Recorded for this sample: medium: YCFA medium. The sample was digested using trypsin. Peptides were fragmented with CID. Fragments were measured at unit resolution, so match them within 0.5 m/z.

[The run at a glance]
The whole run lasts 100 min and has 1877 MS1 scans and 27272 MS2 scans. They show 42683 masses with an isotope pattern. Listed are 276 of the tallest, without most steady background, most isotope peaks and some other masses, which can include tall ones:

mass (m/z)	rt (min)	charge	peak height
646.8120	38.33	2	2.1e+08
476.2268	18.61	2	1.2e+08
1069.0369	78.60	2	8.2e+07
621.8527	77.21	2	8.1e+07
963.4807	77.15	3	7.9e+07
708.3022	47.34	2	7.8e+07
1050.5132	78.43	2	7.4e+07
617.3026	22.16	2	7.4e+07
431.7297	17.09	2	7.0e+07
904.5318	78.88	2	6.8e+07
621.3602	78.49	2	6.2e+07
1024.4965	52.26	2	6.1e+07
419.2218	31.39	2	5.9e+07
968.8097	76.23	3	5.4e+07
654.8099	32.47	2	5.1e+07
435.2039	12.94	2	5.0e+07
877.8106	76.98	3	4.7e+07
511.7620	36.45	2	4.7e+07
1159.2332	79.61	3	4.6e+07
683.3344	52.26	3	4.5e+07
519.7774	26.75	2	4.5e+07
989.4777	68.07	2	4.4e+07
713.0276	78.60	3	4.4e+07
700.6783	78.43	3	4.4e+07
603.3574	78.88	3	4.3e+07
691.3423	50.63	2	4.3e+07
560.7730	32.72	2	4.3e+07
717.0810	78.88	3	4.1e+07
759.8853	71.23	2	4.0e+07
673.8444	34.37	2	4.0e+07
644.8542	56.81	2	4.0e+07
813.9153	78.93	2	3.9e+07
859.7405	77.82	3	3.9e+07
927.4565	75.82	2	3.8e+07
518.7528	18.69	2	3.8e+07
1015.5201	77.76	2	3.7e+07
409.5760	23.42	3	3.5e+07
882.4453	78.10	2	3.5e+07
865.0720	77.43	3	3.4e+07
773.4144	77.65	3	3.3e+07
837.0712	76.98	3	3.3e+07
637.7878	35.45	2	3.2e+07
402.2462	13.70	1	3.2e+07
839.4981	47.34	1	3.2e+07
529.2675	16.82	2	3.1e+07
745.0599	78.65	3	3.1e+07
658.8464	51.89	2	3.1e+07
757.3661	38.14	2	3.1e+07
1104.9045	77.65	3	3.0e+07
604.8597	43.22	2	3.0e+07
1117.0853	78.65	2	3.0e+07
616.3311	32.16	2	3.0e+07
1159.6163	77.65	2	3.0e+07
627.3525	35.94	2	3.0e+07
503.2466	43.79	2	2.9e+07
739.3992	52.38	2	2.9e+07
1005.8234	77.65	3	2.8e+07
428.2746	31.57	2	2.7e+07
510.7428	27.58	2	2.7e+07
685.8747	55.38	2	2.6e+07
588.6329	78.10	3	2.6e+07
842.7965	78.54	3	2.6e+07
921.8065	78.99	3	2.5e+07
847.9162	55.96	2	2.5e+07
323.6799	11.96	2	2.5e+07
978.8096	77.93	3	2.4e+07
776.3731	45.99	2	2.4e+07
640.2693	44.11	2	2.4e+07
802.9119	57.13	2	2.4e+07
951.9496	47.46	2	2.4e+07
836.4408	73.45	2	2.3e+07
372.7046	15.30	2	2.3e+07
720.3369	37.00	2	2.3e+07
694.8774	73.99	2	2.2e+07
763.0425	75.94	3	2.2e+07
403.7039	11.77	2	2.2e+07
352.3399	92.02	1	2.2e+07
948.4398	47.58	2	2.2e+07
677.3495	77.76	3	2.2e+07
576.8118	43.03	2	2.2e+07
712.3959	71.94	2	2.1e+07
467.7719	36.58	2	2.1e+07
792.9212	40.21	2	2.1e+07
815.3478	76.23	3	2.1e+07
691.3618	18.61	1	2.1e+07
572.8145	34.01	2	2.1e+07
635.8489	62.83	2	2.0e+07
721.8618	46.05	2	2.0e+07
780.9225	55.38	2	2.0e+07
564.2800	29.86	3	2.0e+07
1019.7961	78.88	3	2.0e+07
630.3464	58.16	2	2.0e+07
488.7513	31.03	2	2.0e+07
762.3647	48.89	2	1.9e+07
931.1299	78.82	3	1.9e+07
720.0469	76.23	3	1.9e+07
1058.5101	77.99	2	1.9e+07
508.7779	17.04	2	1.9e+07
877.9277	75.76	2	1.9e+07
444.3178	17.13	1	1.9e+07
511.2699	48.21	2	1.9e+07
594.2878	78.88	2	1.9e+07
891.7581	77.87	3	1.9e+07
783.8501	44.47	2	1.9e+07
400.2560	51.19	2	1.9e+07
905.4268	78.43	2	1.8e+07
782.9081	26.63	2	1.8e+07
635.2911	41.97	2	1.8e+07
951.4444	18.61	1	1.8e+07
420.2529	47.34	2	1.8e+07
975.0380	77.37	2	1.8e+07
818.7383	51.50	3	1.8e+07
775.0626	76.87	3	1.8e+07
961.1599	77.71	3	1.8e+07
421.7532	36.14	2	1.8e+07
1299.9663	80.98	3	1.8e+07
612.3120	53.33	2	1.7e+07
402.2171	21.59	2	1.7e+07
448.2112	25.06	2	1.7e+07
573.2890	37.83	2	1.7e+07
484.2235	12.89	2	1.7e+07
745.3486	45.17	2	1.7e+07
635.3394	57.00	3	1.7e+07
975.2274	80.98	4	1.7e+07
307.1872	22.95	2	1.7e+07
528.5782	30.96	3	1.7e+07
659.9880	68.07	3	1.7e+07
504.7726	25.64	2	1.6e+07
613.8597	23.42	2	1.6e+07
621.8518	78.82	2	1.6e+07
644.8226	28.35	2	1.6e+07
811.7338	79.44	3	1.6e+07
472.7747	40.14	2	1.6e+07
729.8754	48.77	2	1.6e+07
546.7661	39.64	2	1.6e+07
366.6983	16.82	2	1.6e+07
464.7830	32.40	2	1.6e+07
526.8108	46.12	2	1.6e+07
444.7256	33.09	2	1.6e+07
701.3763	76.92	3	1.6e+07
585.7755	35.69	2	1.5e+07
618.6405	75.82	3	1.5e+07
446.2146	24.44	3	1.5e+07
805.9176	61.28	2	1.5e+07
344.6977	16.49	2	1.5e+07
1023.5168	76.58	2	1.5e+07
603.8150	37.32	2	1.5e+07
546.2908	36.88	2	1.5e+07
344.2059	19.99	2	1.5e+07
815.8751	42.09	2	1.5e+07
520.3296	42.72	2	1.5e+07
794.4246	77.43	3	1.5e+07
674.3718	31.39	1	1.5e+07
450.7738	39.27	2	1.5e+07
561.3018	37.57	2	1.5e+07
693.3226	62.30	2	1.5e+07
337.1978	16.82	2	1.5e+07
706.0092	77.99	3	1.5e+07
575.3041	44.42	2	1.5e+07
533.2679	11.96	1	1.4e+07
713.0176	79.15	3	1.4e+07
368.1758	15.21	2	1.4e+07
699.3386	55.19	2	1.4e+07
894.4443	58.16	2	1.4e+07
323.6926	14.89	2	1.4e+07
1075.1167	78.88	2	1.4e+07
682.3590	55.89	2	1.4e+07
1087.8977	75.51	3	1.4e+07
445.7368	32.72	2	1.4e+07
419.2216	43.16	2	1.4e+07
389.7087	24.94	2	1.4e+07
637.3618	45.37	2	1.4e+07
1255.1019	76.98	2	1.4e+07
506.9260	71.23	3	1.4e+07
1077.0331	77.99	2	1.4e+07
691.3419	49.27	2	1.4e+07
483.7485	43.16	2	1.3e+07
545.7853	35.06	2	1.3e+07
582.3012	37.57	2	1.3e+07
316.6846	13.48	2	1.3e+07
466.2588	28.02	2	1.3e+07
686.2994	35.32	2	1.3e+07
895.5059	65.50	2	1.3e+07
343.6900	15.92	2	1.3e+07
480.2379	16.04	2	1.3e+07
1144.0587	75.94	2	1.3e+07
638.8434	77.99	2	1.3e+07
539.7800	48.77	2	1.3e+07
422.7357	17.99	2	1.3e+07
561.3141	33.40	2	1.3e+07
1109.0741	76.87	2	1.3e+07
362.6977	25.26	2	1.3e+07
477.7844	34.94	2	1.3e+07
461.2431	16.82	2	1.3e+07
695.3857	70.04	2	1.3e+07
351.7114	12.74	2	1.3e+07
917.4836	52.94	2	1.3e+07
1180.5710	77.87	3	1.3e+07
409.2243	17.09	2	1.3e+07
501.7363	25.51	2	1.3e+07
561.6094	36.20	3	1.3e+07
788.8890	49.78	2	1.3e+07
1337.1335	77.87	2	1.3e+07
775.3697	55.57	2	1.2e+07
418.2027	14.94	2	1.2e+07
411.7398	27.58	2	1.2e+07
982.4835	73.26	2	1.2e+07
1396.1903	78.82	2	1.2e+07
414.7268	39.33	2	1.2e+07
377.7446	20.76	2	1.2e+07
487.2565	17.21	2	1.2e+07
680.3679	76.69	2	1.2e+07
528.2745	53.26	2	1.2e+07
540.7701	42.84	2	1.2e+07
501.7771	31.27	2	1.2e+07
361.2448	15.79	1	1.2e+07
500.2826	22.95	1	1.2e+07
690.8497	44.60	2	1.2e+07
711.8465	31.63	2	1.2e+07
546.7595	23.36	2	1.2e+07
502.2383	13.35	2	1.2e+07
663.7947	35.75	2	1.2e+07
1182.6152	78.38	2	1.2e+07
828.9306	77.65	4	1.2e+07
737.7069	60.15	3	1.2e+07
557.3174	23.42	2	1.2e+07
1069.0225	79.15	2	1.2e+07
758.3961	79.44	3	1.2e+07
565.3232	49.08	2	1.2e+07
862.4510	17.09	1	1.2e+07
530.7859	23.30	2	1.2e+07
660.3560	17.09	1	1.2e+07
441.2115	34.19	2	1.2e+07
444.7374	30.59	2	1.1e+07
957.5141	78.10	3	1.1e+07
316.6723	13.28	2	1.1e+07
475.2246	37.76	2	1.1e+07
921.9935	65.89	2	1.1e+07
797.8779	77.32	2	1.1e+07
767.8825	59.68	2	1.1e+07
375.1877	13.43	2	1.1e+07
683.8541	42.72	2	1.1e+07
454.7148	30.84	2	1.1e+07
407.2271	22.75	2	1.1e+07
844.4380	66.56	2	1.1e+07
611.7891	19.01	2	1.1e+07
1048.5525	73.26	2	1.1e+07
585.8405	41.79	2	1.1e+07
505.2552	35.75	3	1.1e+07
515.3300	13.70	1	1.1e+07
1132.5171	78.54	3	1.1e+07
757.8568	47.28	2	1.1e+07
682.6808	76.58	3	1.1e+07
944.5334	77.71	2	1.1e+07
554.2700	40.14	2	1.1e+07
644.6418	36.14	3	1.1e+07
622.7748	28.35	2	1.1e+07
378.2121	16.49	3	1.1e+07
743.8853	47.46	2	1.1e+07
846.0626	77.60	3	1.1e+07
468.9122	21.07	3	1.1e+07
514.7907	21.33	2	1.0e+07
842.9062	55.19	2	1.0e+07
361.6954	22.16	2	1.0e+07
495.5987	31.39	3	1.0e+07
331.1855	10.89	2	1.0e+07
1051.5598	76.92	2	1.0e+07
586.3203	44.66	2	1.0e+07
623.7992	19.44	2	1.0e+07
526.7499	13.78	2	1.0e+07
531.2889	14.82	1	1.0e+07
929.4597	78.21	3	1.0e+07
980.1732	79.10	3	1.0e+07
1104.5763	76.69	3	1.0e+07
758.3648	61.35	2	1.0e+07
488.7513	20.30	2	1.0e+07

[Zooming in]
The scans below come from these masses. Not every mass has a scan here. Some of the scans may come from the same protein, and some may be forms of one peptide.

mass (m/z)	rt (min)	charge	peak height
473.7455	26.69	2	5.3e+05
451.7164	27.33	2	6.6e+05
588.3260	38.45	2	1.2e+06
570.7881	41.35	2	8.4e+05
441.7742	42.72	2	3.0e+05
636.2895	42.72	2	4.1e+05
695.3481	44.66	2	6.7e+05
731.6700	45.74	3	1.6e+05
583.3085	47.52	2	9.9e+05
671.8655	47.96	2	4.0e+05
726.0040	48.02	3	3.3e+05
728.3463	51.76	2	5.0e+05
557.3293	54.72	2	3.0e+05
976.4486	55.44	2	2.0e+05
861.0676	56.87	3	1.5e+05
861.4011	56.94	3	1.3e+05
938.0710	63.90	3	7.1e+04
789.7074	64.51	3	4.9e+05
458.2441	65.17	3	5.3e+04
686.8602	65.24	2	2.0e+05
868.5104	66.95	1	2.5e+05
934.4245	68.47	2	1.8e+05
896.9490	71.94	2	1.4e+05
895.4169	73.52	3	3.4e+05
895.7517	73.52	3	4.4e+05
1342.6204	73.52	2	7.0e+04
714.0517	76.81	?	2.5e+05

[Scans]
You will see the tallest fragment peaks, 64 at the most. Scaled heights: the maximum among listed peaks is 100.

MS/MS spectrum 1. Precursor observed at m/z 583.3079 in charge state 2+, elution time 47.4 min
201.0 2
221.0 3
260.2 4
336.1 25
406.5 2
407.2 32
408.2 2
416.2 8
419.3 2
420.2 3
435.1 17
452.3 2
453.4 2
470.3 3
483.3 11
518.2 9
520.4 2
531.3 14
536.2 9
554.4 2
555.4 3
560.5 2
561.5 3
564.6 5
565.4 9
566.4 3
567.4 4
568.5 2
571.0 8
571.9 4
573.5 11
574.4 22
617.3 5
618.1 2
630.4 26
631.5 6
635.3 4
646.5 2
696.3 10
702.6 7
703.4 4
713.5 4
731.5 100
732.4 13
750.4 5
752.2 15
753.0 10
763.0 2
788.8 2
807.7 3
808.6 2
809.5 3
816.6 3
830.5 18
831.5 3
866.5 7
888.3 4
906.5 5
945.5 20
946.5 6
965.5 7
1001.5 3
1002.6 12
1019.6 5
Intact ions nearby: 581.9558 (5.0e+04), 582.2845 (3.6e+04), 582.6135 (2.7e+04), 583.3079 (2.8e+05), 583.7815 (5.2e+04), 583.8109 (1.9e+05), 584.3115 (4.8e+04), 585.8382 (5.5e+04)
Peptide matches:
1) YGDVTVDGVLK | 99%
What each peak is: 731.5 [y7], 407.2 [a4], 630.4 [y6], 336.1 [b3], 574.4 [p-H2O^2+], 945.5 [y9], 830.5 [y8], 435.1 [b4], 531.3 [y5], 732.4 [y7 M+1], 1002.6 [y10], 518.2 [b5-H2O], 536.2 [b5], 416.2 [y4], 631.5 [y6 M+1], 946.5 [y9 M+1], 906.5 [b9], 617.3 [b6-H2O], 750.4 [b7], 1019.6 [b10], 635.3 [b6], 888.3 [b9-H2O], 713.5 [y7-H2O], 260.2 [y2], 221.0 [b2], 831.5 [y8 M+1], 1001.5 [b10-H2O]

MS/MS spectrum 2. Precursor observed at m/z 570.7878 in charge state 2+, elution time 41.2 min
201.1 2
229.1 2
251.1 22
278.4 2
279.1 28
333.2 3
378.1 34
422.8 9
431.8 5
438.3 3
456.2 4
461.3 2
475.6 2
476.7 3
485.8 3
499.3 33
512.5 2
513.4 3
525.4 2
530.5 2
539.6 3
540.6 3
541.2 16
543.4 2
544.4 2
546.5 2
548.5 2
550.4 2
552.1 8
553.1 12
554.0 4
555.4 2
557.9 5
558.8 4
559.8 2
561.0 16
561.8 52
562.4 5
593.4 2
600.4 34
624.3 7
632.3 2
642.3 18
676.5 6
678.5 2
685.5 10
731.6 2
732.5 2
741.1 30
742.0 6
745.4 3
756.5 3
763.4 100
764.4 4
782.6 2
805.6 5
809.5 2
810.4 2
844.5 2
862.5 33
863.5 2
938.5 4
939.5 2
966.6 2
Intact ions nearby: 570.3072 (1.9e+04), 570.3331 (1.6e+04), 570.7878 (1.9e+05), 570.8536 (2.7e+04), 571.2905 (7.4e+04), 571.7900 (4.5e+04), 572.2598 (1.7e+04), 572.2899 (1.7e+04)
Peptide matches:
1) DYVYTPAGVR | 99%
What each peak is: 763.4 [y7], 561.8 [p-H2O^2+], 600.4 [y6], 378.1 [b3], 862.5 [y8], 499.3 [y5], 279.1 [b2], 251.1 [a2], 642.3 [b5], 541.2 [b4], 422.8 [y8-H2O^2+], 624.3 [b5-H2O], 431.8 [y8^2+], 764.4 [y7 M+1], 938.5 [a9], 745.4 [y7-H2O], 810.4 [b7], 863.5 [y8 M+1]

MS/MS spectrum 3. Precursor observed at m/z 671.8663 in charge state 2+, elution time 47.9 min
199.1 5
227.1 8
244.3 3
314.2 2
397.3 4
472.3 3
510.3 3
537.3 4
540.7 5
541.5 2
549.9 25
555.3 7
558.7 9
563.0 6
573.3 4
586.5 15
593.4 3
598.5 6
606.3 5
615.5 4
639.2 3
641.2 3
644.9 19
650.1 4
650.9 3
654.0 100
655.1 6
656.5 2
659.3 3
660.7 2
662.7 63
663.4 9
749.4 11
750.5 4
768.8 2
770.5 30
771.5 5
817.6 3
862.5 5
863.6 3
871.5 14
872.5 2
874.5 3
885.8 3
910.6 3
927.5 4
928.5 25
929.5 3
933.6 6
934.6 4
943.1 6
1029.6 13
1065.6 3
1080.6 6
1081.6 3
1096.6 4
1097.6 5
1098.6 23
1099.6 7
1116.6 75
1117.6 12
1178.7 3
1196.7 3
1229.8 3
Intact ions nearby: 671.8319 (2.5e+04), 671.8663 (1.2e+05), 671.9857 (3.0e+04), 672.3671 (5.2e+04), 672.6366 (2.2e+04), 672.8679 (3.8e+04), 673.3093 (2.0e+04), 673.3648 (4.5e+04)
Peptide matches:
1) ILSTGTPYSYLK | 99%
What each peak is: 1116.6 [y10], 662.7 [p-H2O^2+], 770.5 [y6], 549.9 [y10-H2O^2+], 928.5 [y8], 1098.6 [y10-H2O], 871.5 [y7], 1029.6 [y9], 1117.6 [y10 M+1], 558.7 [y10^2+], 227.1 [b2], 555.3 [b6-H2O], 199.1 [a2], 771.5 [y6 M+1], 615.5 [y11^2+], 397.3 [b4-H2O], 573.3 [b6], 910.6 [y8-H2O], 929.5 [y8 M+1], 1178.7 [b11-H2O], 472.3 [b5], 510.3 [y4], 1065.6 [b10-H2O], 1196.7 [b11], 1229.8 [y11], 314.2 [b3], 872.5 [y7 M+1]

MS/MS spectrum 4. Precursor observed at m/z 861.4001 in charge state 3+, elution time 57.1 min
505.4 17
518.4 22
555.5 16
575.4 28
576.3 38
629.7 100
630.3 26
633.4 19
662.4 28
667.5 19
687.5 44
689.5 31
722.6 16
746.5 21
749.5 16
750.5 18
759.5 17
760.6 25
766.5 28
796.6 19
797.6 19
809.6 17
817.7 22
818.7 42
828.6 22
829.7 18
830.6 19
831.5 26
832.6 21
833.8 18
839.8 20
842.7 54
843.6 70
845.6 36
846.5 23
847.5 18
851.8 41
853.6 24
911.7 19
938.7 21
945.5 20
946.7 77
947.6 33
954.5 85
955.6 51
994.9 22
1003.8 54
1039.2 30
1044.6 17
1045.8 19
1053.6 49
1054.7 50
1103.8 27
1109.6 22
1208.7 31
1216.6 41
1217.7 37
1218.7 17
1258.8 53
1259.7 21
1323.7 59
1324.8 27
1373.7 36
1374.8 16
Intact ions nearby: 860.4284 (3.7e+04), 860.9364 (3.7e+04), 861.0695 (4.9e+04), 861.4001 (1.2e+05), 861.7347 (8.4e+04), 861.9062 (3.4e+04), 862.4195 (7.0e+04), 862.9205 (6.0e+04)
Peptide matches:
1) YNHSMIVTYVDPSQDAAIAEN[Deamidated]GGK selected as M+1 | 80%
2) YNHSMIVTYVDPSQ[Deamidated]DAAIAENGGK selected as M+1 | 10%
What each peak is for the first candidate: 629.7 [y13^2+], 946.7 [y10 or b8], 1323.7 [b11], 1003.8 [b18^2+], 1258.8 [y13], 687.5 [y14^2+], 818.7 [y16^2+ or b14^2+], 576.3 [y6], 1373.7 [y14], 845.6 [b7], 1208.7 [b10], 689.5 [y7], 1039.2 [b19^2+], 662.4 [b11^2+], 1103.8 [b20^2+], 1324.8 [b11 M+1], 831.5 [y9], 760.6 [y8], 846.5 [b7 M+1], 828.6 [b7-NH3], 1109.6 [b9], 746.5 [b6], 1259.7 [y13 M+1], 633.4 [b5], 911.7 [b16^2+], 809.6 [b14-H2O^2+ or y16-H2O^2+], 505.4 [y5], 555.5 [b9^2+], 1374.8 [y14 M+1]

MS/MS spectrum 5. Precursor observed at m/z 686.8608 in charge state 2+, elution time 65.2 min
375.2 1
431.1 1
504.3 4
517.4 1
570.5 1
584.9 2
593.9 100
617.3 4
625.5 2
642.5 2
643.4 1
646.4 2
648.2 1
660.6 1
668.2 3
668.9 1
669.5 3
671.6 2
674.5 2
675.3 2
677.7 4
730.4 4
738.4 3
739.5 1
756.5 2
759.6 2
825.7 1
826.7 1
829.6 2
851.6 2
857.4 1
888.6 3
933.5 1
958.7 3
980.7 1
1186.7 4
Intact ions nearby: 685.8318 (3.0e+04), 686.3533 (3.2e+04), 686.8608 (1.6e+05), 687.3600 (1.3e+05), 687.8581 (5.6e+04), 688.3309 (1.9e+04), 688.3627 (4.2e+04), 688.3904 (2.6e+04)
Peptide matches:
1) SVPMEVLIEEAR | 99%
What each peak is: 593.9 [y10^2+], 1186.7 [y10], 617.3 [y5], 730.4 [y6], 504.3 [y4], 738.4 [b7-H2O], 958.7 [y8], 584.9 [y10-H2O^2+], 851.6 [b8-H2O], 756.5 [b7], 375.2 [y3], 739.5 [b7-H2O M+1]

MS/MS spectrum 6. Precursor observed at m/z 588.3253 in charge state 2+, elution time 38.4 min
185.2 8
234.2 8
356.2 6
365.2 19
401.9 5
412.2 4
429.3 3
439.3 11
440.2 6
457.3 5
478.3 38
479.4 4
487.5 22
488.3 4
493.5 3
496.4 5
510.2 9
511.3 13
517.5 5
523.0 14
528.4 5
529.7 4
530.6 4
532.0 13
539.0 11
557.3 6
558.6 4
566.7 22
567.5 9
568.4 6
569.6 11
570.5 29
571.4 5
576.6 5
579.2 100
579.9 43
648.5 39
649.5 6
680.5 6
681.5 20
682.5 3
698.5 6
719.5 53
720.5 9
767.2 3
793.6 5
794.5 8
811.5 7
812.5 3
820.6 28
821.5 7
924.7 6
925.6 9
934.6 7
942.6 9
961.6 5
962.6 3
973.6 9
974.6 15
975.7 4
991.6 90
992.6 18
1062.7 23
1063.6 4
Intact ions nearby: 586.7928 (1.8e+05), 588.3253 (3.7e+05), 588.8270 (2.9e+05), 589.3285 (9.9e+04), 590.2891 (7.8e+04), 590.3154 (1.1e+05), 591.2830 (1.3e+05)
Peptide matches:
1) IAGNTAGILMSK | 99%
What each peak is: 579.2 [p-H2O^2+], 991.6 [y10], 719.5 [y7], 648.5 [y6], 478.3 [y4], 820.6 [y8], 1062.7 [y11], 487.5 [y10-H2O^2+], 681.5 [b8-NH3], 365.2 [y3], 992.6 [y10 M+1], 974.6 [y10-NH3], 523.0 [y11-H2O^2+], 511.3 [b6-NH3], 532.0 [y11^2+], 439.3 [b5-H2O], 925.6 [b10-NH3], 973.6 [y10-H2O], 720.5 [y7 M+1], 942.6 [b10], 794.5 [b9-NH3], 185.2 [b2], 234.2 [y2], 811.5 [b9], 934.6 [y9], 821.5 [y8 M+1], 698.5 [b8], 649.5 [y6 M+1], 924.7 [b10-H2O], 557.3 [a7], 356.2 [b4], 680.5 [b8-H2O], 496.4 [y10^2+], 793.6 [b9-H2O], 528.4 [b6], 457.3 [b5], 1063.6 [y11 M+1], 479.4 [y4 M+1], 975.7 [y10-NH3 M+1], 682.5 [b8-NH3 M+1], 812.5 [b9 M+1], 429.3 [a5]

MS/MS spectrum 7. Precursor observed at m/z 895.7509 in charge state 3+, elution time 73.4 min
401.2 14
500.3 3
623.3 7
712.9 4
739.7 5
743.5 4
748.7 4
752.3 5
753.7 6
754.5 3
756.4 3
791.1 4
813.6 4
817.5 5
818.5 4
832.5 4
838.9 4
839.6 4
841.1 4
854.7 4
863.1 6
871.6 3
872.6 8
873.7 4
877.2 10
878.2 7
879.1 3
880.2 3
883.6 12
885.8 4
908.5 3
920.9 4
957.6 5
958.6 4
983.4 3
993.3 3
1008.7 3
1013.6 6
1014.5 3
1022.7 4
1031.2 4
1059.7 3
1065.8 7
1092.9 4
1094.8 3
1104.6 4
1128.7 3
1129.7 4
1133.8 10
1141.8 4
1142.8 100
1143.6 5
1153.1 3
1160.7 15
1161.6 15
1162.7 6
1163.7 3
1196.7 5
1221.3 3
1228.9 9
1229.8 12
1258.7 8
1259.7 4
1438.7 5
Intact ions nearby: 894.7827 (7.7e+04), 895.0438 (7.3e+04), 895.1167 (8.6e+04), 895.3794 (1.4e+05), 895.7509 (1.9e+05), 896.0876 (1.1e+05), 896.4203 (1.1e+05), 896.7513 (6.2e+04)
Peptide matches:
1) LGVFTYSPEEDTVAATMEDQVPER selected as M+1 | 90%
What each peak is: 1142.8 [b21^2+], 401.2 [y3], 1133.8 [b21-H2O^2+], 872.6 [y7], 1438.7 [b13], 1104.6 [y9], 873.7 [y7 M+1], 743.5 [y6]

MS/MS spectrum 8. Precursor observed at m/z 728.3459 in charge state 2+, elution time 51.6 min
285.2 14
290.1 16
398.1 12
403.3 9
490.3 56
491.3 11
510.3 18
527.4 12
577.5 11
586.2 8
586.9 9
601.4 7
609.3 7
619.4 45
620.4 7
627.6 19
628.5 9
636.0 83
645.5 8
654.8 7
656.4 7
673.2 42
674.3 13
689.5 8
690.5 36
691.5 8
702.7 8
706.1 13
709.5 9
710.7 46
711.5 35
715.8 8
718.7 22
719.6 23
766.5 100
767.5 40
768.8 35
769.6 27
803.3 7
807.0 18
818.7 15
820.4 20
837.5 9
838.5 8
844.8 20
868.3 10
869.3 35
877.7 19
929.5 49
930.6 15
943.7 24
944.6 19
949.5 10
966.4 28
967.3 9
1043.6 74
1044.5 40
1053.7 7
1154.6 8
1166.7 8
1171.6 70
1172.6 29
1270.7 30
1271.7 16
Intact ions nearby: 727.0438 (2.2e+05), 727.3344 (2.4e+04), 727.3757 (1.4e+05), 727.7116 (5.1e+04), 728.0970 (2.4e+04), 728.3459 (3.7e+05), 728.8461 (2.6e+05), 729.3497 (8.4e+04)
Peptide matches:
1) GQVQNYFESIDR | 99%
What each peak is: 766.5 [y6], 636.0 [y10^2+], 1043.6 [y8], 1171.6 [y9], 490.3 [y4], 929.5 [y7], 619.4 [y5], 1044.5 [y8 M+1], 767.5 [y6 M+1], 690.5 [b6], 1270.7 [y10], 1172.6 [y9 M+1], 966.4 [b8], 719.6 [p-H2O^2+], 820.4 [b7-NH3], 510.3 [b5-NH3], 1271.7 [y10 M+1], 290.1 [y2], 930.6 [y7 M+1], 285.2 [b3], 527.4 [b5], 491.3 [y4 M+1], 949.5 [b8-NH3], 403.3 [y3], 837.5 [b7], 967.3 [b8 M+1], 1154.6 [y9-NH3], 691.5 [b6 M+1], 1166.7 [b10], 586.2 [y9^2+], 601.4 [y5-H2O], 620.4 [y5 M+1], 1053.7 [b9]

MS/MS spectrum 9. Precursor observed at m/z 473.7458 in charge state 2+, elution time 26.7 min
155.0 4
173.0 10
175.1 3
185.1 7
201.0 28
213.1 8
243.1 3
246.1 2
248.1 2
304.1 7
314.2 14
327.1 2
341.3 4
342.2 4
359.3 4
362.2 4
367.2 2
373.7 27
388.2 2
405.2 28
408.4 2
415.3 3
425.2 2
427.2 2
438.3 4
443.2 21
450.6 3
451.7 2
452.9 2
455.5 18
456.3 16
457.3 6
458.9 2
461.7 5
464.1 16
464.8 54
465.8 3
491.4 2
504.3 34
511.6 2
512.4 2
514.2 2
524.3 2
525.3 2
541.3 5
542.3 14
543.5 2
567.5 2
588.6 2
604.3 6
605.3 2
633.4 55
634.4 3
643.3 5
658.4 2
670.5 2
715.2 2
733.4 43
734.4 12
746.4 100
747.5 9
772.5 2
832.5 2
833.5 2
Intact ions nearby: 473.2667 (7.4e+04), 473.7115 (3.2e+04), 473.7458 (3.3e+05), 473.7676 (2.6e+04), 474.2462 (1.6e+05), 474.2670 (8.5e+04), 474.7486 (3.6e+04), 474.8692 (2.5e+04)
Peptide matches:
1) AELEVTER | 98%
What each peak is: 746.4 [y6], 633.4 [y5], 464.8 [p-H2O^2+], 504.3 [y4], 405.2 [y3], 201.0 [b2], 373.7 [y6^2+], 443.2 [b4], 542.3 [b5], 314.2 [b3], 173.0 [a2], 747.5 [y6 M+1], 304.1 [y2], 643.3 [b6], 438.3 [y7^2+], 634.4 [y5 M+1], 415.3 [a4], 175.1 [y1], 524.3 [b5-H2O], 772.5 [b7], 425.2 [b4-H2O]

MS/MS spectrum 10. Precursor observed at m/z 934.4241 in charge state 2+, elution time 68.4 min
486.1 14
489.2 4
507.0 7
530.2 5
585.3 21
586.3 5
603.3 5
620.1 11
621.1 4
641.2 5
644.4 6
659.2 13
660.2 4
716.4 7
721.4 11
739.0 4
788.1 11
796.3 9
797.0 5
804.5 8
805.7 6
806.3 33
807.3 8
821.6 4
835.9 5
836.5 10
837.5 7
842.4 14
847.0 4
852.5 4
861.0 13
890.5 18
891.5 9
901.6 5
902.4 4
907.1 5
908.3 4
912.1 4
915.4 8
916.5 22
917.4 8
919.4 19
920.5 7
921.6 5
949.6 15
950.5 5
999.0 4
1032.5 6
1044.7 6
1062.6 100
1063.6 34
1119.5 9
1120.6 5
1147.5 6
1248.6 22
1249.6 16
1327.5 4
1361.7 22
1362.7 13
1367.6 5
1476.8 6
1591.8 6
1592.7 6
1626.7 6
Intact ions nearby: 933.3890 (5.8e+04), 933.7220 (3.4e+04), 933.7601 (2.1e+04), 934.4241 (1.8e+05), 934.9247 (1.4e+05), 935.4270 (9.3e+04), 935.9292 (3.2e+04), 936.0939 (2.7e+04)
Peptide matches:
1) IKGSDGYDLIGEIDDEE | 99%
What each peak is: 1062.6 [b10], 1063.6 [b10 M+1], 806.3 [y7], 1248.6 [b12], 1361.7 [b13], 919.4 [y8], 1249.6 [b12 M+1], 949.6 [b9], 1362.7 [b13 M+1], 861.0 [b16^2+], 620.1 [y5], 721.4 [b7], 836.5 [b8], 796.3 [b15^2+], 1119.5 [b11], 807.3 [y7 M+1], 837.5 [b8 M+1], 507.0 [y4], 920.5 [y8 M+1], 1476.8 [b14], 1592.7 [b15 M+1], 1147.5 [y10], 1032.5 [y9], 1044.7 [b10-H2O], 1626.7 [y15], 1591.8 [b15], 603.3 [y5-NH3], 1367.6 [y12], 950.5 [b9 M+1], 1120.6 [b11 M+1], 489.2 [y4-H2O], 621.1 [y5 M+1]

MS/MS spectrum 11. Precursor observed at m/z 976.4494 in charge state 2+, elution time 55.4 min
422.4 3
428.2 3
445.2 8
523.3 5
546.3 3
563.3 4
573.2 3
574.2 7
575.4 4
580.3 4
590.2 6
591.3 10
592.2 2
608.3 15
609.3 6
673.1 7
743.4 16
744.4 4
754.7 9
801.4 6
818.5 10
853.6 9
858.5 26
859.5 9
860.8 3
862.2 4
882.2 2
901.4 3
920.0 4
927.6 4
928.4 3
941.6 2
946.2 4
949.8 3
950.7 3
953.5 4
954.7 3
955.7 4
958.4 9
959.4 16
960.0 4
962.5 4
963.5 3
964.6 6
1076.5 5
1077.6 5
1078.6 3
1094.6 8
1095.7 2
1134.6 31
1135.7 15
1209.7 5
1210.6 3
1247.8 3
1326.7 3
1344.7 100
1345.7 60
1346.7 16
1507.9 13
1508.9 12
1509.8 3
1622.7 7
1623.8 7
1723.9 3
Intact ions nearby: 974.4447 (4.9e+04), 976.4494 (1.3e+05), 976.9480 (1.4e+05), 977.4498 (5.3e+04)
Peptide matches:
1) NNTDYPIYIDGYTTSSK | 99%
What each peak is: 1344.7 [y12], 1345.7 [y12 M+1], 1134.6 [y10], 858.5 [y8], 743.4 [y7], 608.3 [b5], 1135.7 [y10 M+1], 1507.9 [y13], 1508.9 [y13 M+1], 818.5 [b7], 591.3 [b5-NH3], 754.7 [y13^2+], 859.5 [y8 M+1], 853.6 [y15-H2O^2+], 445.2 [b4], 1094.6 [b9], 1622.7 [y14], 673.1 [y12^2+], 1623.8 [y14 M+1], 801.4 [b7-NH3], 590.2 [b5-H2O], 964.6 [b8-NH3], 609.3 [b5 M+1], 1077.6 [b9-NH3], 1076.5 [b9-H2O], 523.3 [y5], 1209.7 [b10], 580.3 [a5], 744.4 [y7 M+1], 1723.9 [y15], 1326.7 [y12-H2O], 422.4 [y4], 428.2 [b4-NH3], 1247.8 [y11], 1210.6 [b10 M+1], 1078.6 [b9-NH3 M+1], 1095.7 [b9 M+1], 592.2 [b5-NH3 M+1]

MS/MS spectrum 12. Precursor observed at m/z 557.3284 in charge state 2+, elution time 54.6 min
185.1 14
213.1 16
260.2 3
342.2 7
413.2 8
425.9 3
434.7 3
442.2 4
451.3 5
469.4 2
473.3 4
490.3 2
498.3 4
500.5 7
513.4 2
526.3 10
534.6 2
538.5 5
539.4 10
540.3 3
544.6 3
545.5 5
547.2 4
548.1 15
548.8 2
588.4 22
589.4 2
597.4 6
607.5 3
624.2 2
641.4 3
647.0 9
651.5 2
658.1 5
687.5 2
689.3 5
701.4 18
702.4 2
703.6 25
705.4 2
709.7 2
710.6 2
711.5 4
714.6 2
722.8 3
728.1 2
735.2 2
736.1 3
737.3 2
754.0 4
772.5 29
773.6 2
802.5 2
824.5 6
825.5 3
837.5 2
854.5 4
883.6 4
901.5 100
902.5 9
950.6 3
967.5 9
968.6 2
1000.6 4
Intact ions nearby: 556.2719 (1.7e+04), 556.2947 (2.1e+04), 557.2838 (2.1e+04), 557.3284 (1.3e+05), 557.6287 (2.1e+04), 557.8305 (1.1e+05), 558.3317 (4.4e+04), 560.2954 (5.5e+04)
Peptide matches:
1) IVEALDNVLK | 99%
What each peak is: 901.5 [y8], 772.5 [y7], 588.4 [y5], 701.4 [y6], 213.1 [b2], 548.1 [p-H2O^2+], 185.1 [a2], 526.3 [b5], 902.5 [y8 M+1], 967.5 [b9], 413.2 [b4], 451.3 [y8^2+], 473.3 [y4], 854.5 [b8], 498.3 [a5], 1000.6 [y9], 260.2 [y2], 950.6 [b9-NH3], 641.4 [b6], 773.6 [y7 M+1], 702.4 [y6 M+1], 589.4 [y5 M+1], 968.6 [b9 M+1]

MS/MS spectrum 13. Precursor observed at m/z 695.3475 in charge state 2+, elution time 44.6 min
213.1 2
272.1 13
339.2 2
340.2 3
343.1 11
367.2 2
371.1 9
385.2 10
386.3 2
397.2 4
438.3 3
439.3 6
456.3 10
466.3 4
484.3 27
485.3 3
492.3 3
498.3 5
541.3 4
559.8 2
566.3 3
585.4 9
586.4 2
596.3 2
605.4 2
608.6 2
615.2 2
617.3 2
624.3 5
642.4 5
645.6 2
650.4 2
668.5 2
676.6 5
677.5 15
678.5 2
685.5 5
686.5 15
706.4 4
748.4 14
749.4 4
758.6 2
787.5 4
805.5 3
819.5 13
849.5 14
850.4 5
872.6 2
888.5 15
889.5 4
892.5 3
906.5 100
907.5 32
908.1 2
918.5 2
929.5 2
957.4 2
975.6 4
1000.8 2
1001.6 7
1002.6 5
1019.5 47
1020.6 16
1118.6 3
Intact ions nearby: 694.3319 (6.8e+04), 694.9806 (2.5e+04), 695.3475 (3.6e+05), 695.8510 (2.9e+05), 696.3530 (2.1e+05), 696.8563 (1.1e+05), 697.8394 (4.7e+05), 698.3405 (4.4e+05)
Peptide matches:
1) VGDVLGTYSTSYK | 99%
What each peak is: 906.5 [y8], 1019.5 [y9], 907.5 [y8 M+1], 484.3 [b5], 1020.6 [y9 M+1], 888.5 [y8-H2O], 686.5 [p-H2O^2+], 748.4 [y6], 849.5 [y7], 272.1 [b3], 343.1 [a4], 456.3 [a5], 585.4 [y5], 371.1 [b4], 1001.6 [y9-H2O], 498.3 [y4], 624.3 [b7-H2O], 642.4 [b7], 850.4 [y7 M+1], 466.3 [b5-H2O], 787.5 [b8-H2O], 749.4 [y6 M+1], 975.6 [b10-H2O], 541.3 [b6], 397.2 [y3], 485.3 [b5 M+1], 805.5 [b8], 892.5 [b9], 1118.6 [y10], 586.4 [y5 M+1]

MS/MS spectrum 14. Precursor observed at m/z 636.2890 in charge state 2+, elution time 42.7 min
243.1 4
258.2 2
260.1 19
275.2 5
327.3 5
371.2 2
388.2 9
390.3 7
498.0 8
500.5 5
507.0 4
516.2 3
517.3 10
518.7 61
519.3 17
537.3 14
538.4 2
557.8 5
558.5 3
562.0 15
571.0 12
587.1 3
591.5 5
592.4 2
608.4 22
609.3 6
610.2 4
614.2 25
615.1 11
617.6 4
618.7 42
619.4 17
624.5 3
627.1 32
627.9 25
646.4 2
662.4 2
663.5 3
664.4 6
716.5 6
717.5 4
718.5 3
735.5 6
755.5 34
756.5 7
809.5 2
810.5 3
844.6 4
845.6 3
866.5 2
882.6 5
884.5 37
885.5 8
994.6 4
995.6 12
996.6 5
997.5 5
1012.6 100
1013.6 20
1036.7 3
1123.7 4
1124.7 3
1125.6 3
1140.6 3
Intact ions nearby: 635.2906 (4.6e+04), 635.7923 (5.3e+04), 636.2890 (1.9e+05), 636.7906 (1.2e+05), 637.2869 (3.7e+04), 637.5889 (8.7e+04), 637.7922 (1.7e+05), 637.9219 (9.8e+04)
Peptide matches:
1) MQQEFAFDGAK | 99%
What each peak is: 1012.6 [y9], 884.5 [y8], 755.5 [y7], 627.1 [p-H2O^2+], 608.4 [y6], 1013.6 [y9 M+1], 260.1 [b2], 519.3 [y5-H2O], 562.0 [y10-H2O^2+], 537.3 [y5], 995.6 [y9-NH3], 571.0 [y10^2+], 517.3 [b4], 388.2 [b3], 885.5 [y8 M+1], 498.0 [y9-H2O^2+], 756.5 [y7 M+1], 390.3 [y4], 735.5 [b6], 609.3 [y6 M+1], 664.4 [b5], 882.6 [b7], 275.2 [y3], 997.5 [b8], 996.6 [y9-NH3 M+1], 507.0 [y9^2+], 994.6 [y9-H2O], 243.1 [b2-NH3], 1125.6 [b10], 1140.6 [y10], 866.5 [y8-H2O], 258.2 [y3-NH3], 646.4 [b5-H2O], 538.4 [y5 M+1], 371.2 [b3-NH3]

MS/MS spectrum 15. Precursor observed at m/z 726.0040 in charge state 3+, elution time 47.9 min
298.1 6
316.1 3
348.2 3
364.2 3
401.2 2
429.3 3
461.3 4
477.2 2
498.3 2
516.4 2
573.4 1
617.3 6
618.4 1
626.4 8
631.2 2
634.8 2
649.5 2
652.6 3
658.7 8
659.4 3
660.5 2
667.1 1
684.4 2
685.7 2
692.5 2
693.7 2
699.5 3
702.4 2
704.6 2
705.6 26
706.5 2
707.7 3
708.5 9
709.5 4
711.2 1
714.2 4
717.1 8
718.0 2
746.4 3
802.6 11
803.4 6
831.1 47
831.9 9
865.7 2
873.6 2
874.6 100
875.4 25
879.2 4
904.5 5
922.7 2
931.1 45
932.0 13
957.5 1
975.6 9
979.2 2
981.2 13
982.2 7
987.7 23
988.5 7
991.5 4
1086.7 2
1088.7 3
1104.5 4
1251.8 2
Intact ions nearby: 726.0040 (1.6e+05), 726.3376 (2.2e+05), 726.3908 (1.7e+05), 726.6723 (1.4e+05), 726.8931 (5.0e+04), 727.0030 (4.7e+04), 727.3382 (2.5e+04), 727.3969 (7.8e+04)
Peptide matches:
1) TTLISGFPGENADDHNQTMK | 90%
What each peak is: 874.6 [y16^2+ or b9], 831.1 [y15^2+], 931.1 [y17^2+], 987.7 [y18^2+], 802.6 [y14^2+], 658.7 [y18^3+], 988.5 [y8], 298.1 [b3-H2O], 316.1 [b3], 429.3 [b4], 516.4 [b5], 702.4 [b7-H2O]

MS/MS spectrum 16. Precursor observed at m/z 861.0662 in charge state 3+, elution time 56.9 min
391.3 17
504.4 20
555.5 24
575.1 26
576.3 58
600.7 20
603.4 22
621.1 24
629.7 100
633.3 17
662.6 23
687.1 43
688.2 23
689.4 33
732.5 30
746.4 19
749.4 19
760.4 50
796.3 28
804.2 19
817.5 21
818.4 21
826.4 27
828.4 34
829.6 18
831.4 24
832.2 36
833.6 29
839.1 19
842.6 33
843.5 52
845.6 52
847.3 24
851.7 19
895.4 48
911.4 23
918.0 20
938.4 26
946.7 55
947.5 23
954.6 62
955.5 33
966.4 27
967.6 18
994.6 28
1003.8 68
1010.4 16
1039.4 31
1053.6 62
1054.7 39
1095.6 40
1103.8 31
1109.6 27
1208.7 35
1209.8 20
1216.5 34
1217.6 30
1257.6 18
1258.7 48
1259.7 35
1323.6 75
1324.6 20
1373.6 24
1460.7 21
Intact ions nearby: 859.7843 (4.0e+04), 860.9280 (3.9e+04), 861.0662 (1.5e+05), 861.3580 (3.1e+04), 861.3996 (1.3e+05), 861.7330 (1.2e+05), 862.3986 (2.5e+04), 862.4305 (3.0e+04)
Peptide matches:
1) YNHSMIVTYVDPSQDAAIAEN[Deamidated]GGK | 55%
What each peak is: 629.7 [y13^2+], 1323.6 [b11], 1003.8 [b18^2+], 576.3 [y6], 946.7 [y10 or b8], 845.6 [b7], 760.4 [y8], 1258.7 [y13], 1208.7 [b10], 1259.7 [y13 M+1], 689.4 [y7], 1039.4 [b19^2+], 1103.8 [b20^2+], 994.6 [b18-H2O^2+], 1109.6 [b9], 831.4 [y9], 621.1 [y13-H2O^2+], 1373.6 [y14], 555.5 [b9^2+], 662.6 [b11^2+], 911.4 [b16^2+], 817.5 [a7], 1324.6 [b11 M+1], 746.4 [b6], 633.3 [b5]

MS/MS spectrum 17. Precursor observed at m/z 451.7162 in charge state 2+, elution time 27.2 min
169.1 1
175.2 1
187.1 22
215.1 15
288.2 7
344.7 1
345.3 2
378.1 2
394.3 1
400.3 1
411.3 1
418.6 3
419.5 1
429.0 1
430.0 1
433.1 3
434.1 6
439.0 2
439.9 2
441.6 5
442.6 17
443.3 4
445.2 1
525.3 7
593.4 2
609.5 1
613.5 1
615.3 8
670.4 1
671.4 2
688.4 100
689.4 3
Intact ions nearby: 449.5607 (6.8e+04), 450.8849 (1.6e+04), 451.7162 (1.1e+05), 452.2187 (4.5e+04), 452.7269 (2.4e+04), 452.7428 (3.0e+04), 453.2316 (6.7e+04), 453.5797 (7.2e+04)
Peptide matches:
1) DVYNTYK | 85%
What each peak is: 688.4 [y5], 187.1 [a2], 442.6 [p-H2O^2+], 215.1 [b2], 525.3 [y4], 689.4 [y5 M+1]

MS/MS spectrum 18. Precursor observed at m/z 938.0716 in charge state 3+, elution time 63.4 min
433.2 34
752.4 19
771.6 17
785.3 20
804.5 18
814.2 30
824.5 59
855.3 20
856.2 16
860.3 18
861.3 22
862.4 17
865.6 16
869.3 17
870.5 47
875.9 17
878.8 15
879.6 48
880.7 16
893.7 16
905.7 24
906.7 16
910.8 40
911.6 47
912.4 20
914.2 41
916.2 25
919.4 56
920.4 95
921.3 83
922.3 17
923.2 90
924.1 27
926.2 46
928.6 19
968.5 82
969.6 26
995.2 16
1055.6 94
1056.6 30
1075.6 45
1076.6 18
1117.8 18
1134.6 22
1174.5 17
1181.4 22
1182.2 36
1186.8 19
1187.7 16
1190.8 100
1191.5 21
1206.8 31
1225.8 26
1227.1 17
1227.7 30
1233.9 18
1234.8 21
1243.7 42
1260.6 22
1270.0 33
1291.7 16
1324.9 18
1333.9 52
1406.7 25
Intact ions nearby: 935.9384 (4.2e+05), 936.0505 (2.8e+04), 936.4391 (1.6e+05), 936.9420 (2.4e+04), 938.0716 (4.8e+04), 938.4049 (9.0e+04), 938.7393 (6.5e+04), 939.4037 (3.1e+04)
Peptide matches:
1) GFNLHEDYVSEDYGMSGSDYLSAQK | 99%
What each peak is: 1190.8 [b21^2+], 1055.6 [y10], 923.2 [b16^2+], 968.5 [y9], 824.5 [y7], 919.4 [y17^2+ or y24^3+], 1333.9 [b24^2+], 879.6 [b15^2+], 870.5 [y23^3+ or b15-H2O^2+], 911.6 [y8], 1075.6 [b9], 1243.7 [y12], 433.2 [y4], 1270.0 [b23^2+], 814.2 [b14^2+], 1056.6 [y10 M+1], 969.6 [y9 M+1], 1406.7 [b12 or y13], 1260.6 [b23-H2O^2+], 912.4 [y8 M+1], 785.3 [b13^2+], 752.4 [y14-H2O^2+], 1324.9 [b24-H2O^2+], 1076.6 [b9 M+1], 1291.7 [b11], 995.2 [b18^2+]

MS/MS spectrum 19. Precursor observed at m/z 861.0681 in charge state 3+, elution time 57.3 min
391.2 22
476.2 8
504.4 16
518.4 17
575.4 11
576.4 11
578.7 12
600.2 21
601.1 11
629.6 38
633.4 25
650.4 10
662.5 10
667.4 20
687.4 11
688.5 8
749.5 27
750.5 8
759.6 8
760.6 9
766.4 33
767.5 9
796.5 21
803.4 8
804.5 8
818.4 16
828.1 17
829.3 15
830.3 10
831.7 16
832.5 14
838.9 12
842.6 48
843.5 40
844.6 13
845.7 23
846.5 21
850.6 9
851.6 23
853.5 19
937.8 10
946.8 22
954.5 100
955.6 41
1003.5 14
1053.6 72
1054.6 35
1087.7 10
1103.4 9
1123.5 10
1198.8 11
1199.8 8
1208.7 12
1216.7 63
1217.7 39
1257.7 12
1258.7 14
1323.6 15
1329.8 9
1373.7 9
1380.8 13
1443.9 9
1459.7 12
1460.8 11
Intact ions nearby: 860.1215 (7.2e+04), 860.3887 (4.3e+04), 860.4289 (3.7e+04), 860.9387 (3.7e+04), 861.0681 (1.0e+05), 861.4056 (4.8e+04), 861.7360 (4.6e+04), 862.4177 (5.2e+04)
Peptide matches:
1) YNHSMIVTYVDPSQDAAIAEN[Deamidated]GGK | 65%
2) YNHSMIVTYVDPSQ[Deamidated]DAAIAENGGK | 5%
Same sequence; the site is what is uncertain.
What each peak is for the first candidate: 633.4 [b5], 845.7 [b7], 946.8 [y10 or b8], 818.4 [y16^2+ or b14^2+], 831.7 [y9], 1258.7 [y13], 1208.7 [b10], 576.4 [y6], 687.4 [y14^2+], 662.5 [b11^2+], 760.6 [y8], 1373.7 [y14]

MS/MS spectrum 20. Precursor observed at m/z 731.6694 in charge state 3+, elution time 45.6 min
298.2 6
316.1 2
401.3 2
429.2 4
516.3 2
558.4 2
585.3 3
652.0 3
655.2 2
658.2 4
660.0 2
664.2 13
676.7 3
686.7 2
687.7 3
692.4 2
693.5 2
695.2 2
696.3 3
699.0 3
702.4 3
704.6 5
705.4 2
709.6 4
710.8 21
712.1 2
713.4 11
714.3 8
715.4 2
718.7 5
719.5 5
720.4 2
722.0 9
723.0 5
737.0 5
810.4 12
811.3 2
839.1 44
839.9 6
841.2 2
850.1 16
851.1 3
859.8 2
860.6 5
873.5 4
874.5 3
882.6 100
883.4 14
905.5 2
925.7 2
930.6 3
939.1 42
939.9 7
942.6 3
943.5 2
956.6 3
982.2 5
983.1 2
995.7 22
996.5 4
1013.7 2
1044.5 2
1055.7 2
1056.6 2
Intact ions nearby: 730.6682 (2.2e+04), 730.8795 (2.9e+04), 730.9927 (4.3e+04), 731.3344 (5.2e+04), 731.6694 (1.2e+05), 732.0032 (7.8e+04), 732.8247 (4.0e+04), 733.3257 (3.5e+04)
Peptide matches:
1) TTLISGFPGENADDHNQTM[Oxidation]K selected as M+1 | 85%
2) TTLISGFP[Oxidation]GENADDHNQTMK selected as M+1 | 5%
Same sequence; the site is what is uncertain.
What each peak is for the first candidate: 882.6 [y16^2+], 839.1 [y15^2+], 939.1 [y17^2+], 995.7 [y18^2+], 664.2 [y18^3+], 810.4 [y14^2+], 298.2 [b3-H2O], 737.0 [y13^2+], 429.2 [b4], 702.4 [b7-H2O], 516.3 [b5], 316.1 [b3]

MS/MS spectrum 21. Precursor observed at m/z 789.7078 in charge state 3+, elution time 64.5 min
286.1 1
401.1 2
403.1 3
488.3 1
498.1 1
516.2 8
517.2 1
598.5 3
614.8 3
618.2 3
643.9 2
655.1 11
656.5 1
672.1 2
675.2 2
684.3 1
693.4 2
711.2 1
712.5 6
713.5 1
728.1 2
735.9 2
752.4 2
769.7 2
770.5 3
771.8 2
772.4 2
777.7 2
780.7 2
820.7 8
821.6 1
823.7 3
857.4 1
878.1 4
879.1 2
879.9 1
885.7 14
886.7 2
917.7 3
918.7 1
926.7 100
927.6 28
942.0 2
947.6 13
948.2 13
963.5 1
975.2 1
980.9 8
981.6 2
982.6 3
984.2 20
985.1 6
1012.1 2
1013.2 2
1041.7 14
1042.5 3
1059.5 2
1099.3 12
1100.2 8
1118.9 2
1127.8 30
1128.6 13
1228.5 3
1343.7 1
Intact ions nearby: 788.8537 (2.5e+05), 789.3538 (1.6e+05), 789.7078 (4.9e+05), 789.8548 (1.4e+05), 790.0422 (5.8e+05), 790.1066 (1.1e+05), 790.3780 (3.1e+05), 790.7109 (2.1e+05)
Peptide matches:
1) IGDDDPDTDDLGRPLYTYVAR | 99%
What each peak is: 926.7 [y16^2+], 1127.8 [y20^2+], 984.2 [y17^2+], 885.7 [y7], 1041.7 [y18^2+], 1099.3 [y19^2+], 655.1 [y11^2+], 820.7 [y14^2+], 516.2 [b5], 712.5 [y12^2+], 878.1 [y15^2+], 598.5 [y10^2+], 618.2 [y16^3+], 982.6 [y8], 917.7 [y16-H2O^2+], 1059.5 [b10], 886.7 [y7 M+1], 517.2 [b5 M+1]

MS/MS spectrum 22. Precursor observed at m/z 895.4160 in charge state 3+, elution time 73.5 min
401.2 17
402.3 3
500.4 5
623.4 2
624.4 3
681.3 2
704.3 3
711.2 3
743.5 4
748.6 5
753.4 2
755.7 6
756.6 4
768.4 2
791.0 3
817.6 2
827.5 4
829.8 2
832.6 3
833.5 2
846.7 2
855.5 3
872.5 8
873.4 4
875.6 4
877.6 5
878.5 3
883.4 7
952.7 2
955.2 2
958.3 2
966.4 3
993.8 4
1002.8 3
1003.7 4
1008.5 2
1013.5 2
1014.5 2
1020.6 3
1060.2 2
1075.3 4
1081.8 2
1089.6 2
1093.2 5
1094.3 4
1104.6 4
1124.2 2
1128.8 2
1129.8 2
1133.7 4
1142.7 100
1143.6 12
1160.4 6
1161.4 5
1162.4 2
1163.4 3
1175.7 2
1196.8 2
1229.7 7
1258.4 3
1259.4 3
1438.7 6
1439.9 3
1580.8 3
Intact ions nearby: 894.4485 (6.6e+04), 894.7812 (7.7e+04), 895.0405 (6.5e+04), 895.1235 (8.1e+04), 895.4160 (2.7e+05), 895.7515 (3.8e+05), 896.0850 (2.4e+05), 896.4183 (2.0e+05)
Peptide matches:
1) LGVFTYSPEEDTVAATMEDQVPER | 90%
What each peak is: 1142.7 [b21^2+], 401.2 [y3], 872.5 [y7], 1438.7 [b13], 1093.2 [b20^2+], 1003.7 [y8], 1104.6 [y9], 873.4 [y7 M+1], 743.5 [y6], 855.5 [y7-NH3], 1580.8 [b15], 1439.9 [b13 M+1], 791.0 [b15^2+], 402.3 [y3 M+1], 681.3 [b6], 1175.7 [y10], 768.4 [b7]

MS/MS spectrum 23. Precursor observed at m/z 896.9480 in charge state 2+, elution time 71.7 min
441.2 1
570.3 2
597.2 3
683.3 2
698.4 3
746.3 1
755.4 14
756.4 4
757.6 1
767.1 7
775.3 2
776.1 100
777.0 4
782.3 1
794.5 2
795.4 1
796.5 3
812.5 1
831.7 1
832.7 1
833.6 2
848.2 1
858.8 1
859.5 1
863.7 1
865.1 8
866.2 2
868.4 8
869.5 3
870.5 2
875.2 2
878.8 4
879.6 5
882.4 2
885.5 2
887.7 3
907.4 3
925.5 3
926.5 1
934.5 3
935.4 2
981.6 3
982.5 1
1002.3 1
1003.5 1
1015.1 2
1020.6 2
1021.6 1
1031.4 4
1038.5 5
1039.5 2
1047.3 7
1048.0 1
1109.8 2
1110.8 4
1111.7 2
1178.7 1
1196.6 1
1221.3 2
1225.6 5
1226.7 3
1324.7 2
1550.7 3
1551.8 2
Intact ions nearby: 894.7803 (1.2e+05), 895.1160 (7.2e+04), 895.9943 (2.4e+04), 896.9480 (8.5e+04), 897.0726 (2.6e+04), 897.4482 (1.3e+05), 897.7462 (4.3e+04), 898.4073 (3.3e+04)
Peptide matches:
1) EIPEVDEIIGTTAYDK | 99%
What each peak is: 776.1 [y14^2+], 755.4 [y7], 868.4 [y8], 1225.6 [y11], 1038.5 [b9], 756.4 [y7 M+1], 698.4 [y6], 869.5 [y8 M+1], 597.2 [y5], 1550.7 [y14], 1226.7 [y11 M+1], 907.4 [b8-H2O], 981.6 [y9], 925.5 [b8], 1324.7 [y12], 794.5 [b7-H2O], 1551.8 [y14 M+1], 1039.5 [b9 M+1], 982.5 [y9 M+1], 1196.6 [b11], 926.5 [b8 M+1], 795.4 [b7-H2O M+1]

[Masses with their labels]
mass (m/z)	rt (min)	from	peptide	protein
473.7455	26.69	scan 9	AELEVTER	Vancomycin resistance protein YoaR, contains peptidoglycan-binding and VanW domains (A0A1M5UZT2)
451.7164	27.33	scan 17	DVYNTYK	Ca-activated chloride channel family protein (A0A1M6FCX1)
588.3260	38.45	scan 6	IAGNTAGILMSK	Ca-activated chloride channel family protein (A0A1M6FCX1)
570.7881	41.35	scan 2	DYVYTPAGVR	Ca-activated chloride channel family protein (A0A1M6FCX1)
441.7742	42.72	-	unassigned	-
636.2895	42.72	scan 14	MQQEFAFDGAK	rimO
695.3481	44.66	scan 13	VGDVLGTYSTSYK	Vancomycin resistance protein YoaR, contains peptidoglycan-binding and VanW domains (A0A1M5UZT2)
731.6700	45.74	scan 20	TTLISGFPGENADDHNQTM[Oxidation]K selected as M+1 (site uncertain)	rimO
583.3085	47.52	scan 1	YGDVTVDGVLK	Ca-activated chloride channel family protein (A0A1M6FCX1)
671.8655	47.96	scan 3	ILSTGTPYSYLK	rimO
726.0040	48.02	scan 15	TTLISGFPGENADDHNQTMK	rimO
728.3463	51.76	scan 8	GQVQNYFESIDR	rimO
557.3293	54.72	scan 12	IVEALDNVLK	rimO
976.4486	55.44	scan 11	NNTDYPIYIDGYTTSSK	Vancomycin resistance protein YoaR, contains peptidoglycan-binding and VanW domains (A0A1M5UZT2)
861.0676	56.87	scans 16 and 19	YNHSMIVTYVDPSQDAAIAEN[Deamidated]GGK (uncertain)	Vancomycin resistance protein YoaR, contains peptidoglycan-binding and VanW domains (A0A1M5UZT2), if the peptide is right
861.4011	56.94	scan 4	YNHSMIVTYVDPSQDAAIAEN[Deamidated]GGK selected as M+1 (uncertain)	Vancomycin resistance protein YoaR, contains peptidoglycan-binding and VanW domains (A0A1M5UZT2)
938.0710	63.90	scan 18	GFNLHEDYVSEDYGMSGSDYLSAQK	Ca-activated chloride channel family protein (A0A1M6FCX1)
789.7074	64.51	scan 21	IGDDDPDTDDLGRPLYTYVAR	rimO
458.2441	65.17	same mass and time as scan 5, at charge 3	SVPMEVLIEEAR	rimO
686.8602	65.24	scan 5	SVPMEVLIEEAR	rimO
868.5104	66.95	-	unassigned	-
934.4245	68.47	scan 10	IKGSDGYDLIGEIDDEE	rimO
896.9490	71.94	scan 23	EIPEVDEIIGTTAYDK	rimO
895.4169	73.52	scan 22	LGVFTYSPEEDTVAATMEDQVPER	rimO
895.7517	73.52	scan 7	LGVFTYSPEEDTVAATMEDQVPER selected as M+1	rimO
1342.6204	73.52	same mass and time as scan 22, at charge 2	LGVFTYSPEEDTVAATMEDQVPER	rimO
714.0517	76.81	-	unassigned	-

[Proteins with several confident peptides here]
- Scans 1, 2, 6, 17 and 18: 5 peptides of Ca-activated chloride channel family protein (SAMN02745229_03890, A0A1M6FCX1, Butyrivibrio fibrisolvens). These scans cover residues 180-198, 201-211, 300-309 and 348-372 of its 561 residues.
- Scans 3, 5, 7, 8, 10, 12, 14, 15, 20, 21, 22 and 23: 10 peptides of Ribosomal protein uS12 methylthiotransferase RimO (rimO, A0A1M5X3B0, Butyrivibrio fibrisolvens). These scans cover residues 92-129, 137-148, 171-182, 298-317, 327-350, 362-372, 387-407 and 438-454 of its 454 residues.
- Scans 4, 9, 11 and 13: 4 peptides of Vancomycin resistance protein YoaR, contains peptidoglycan-binding and VanW domains (SAMN02745229_00798, A0A1M5UZT2, Butyrivibrio fibrisolvens). These scans cover residues 214-226, 302-333 and 339-355 of its 533 residues. Scans 16 and 19 may belong here too.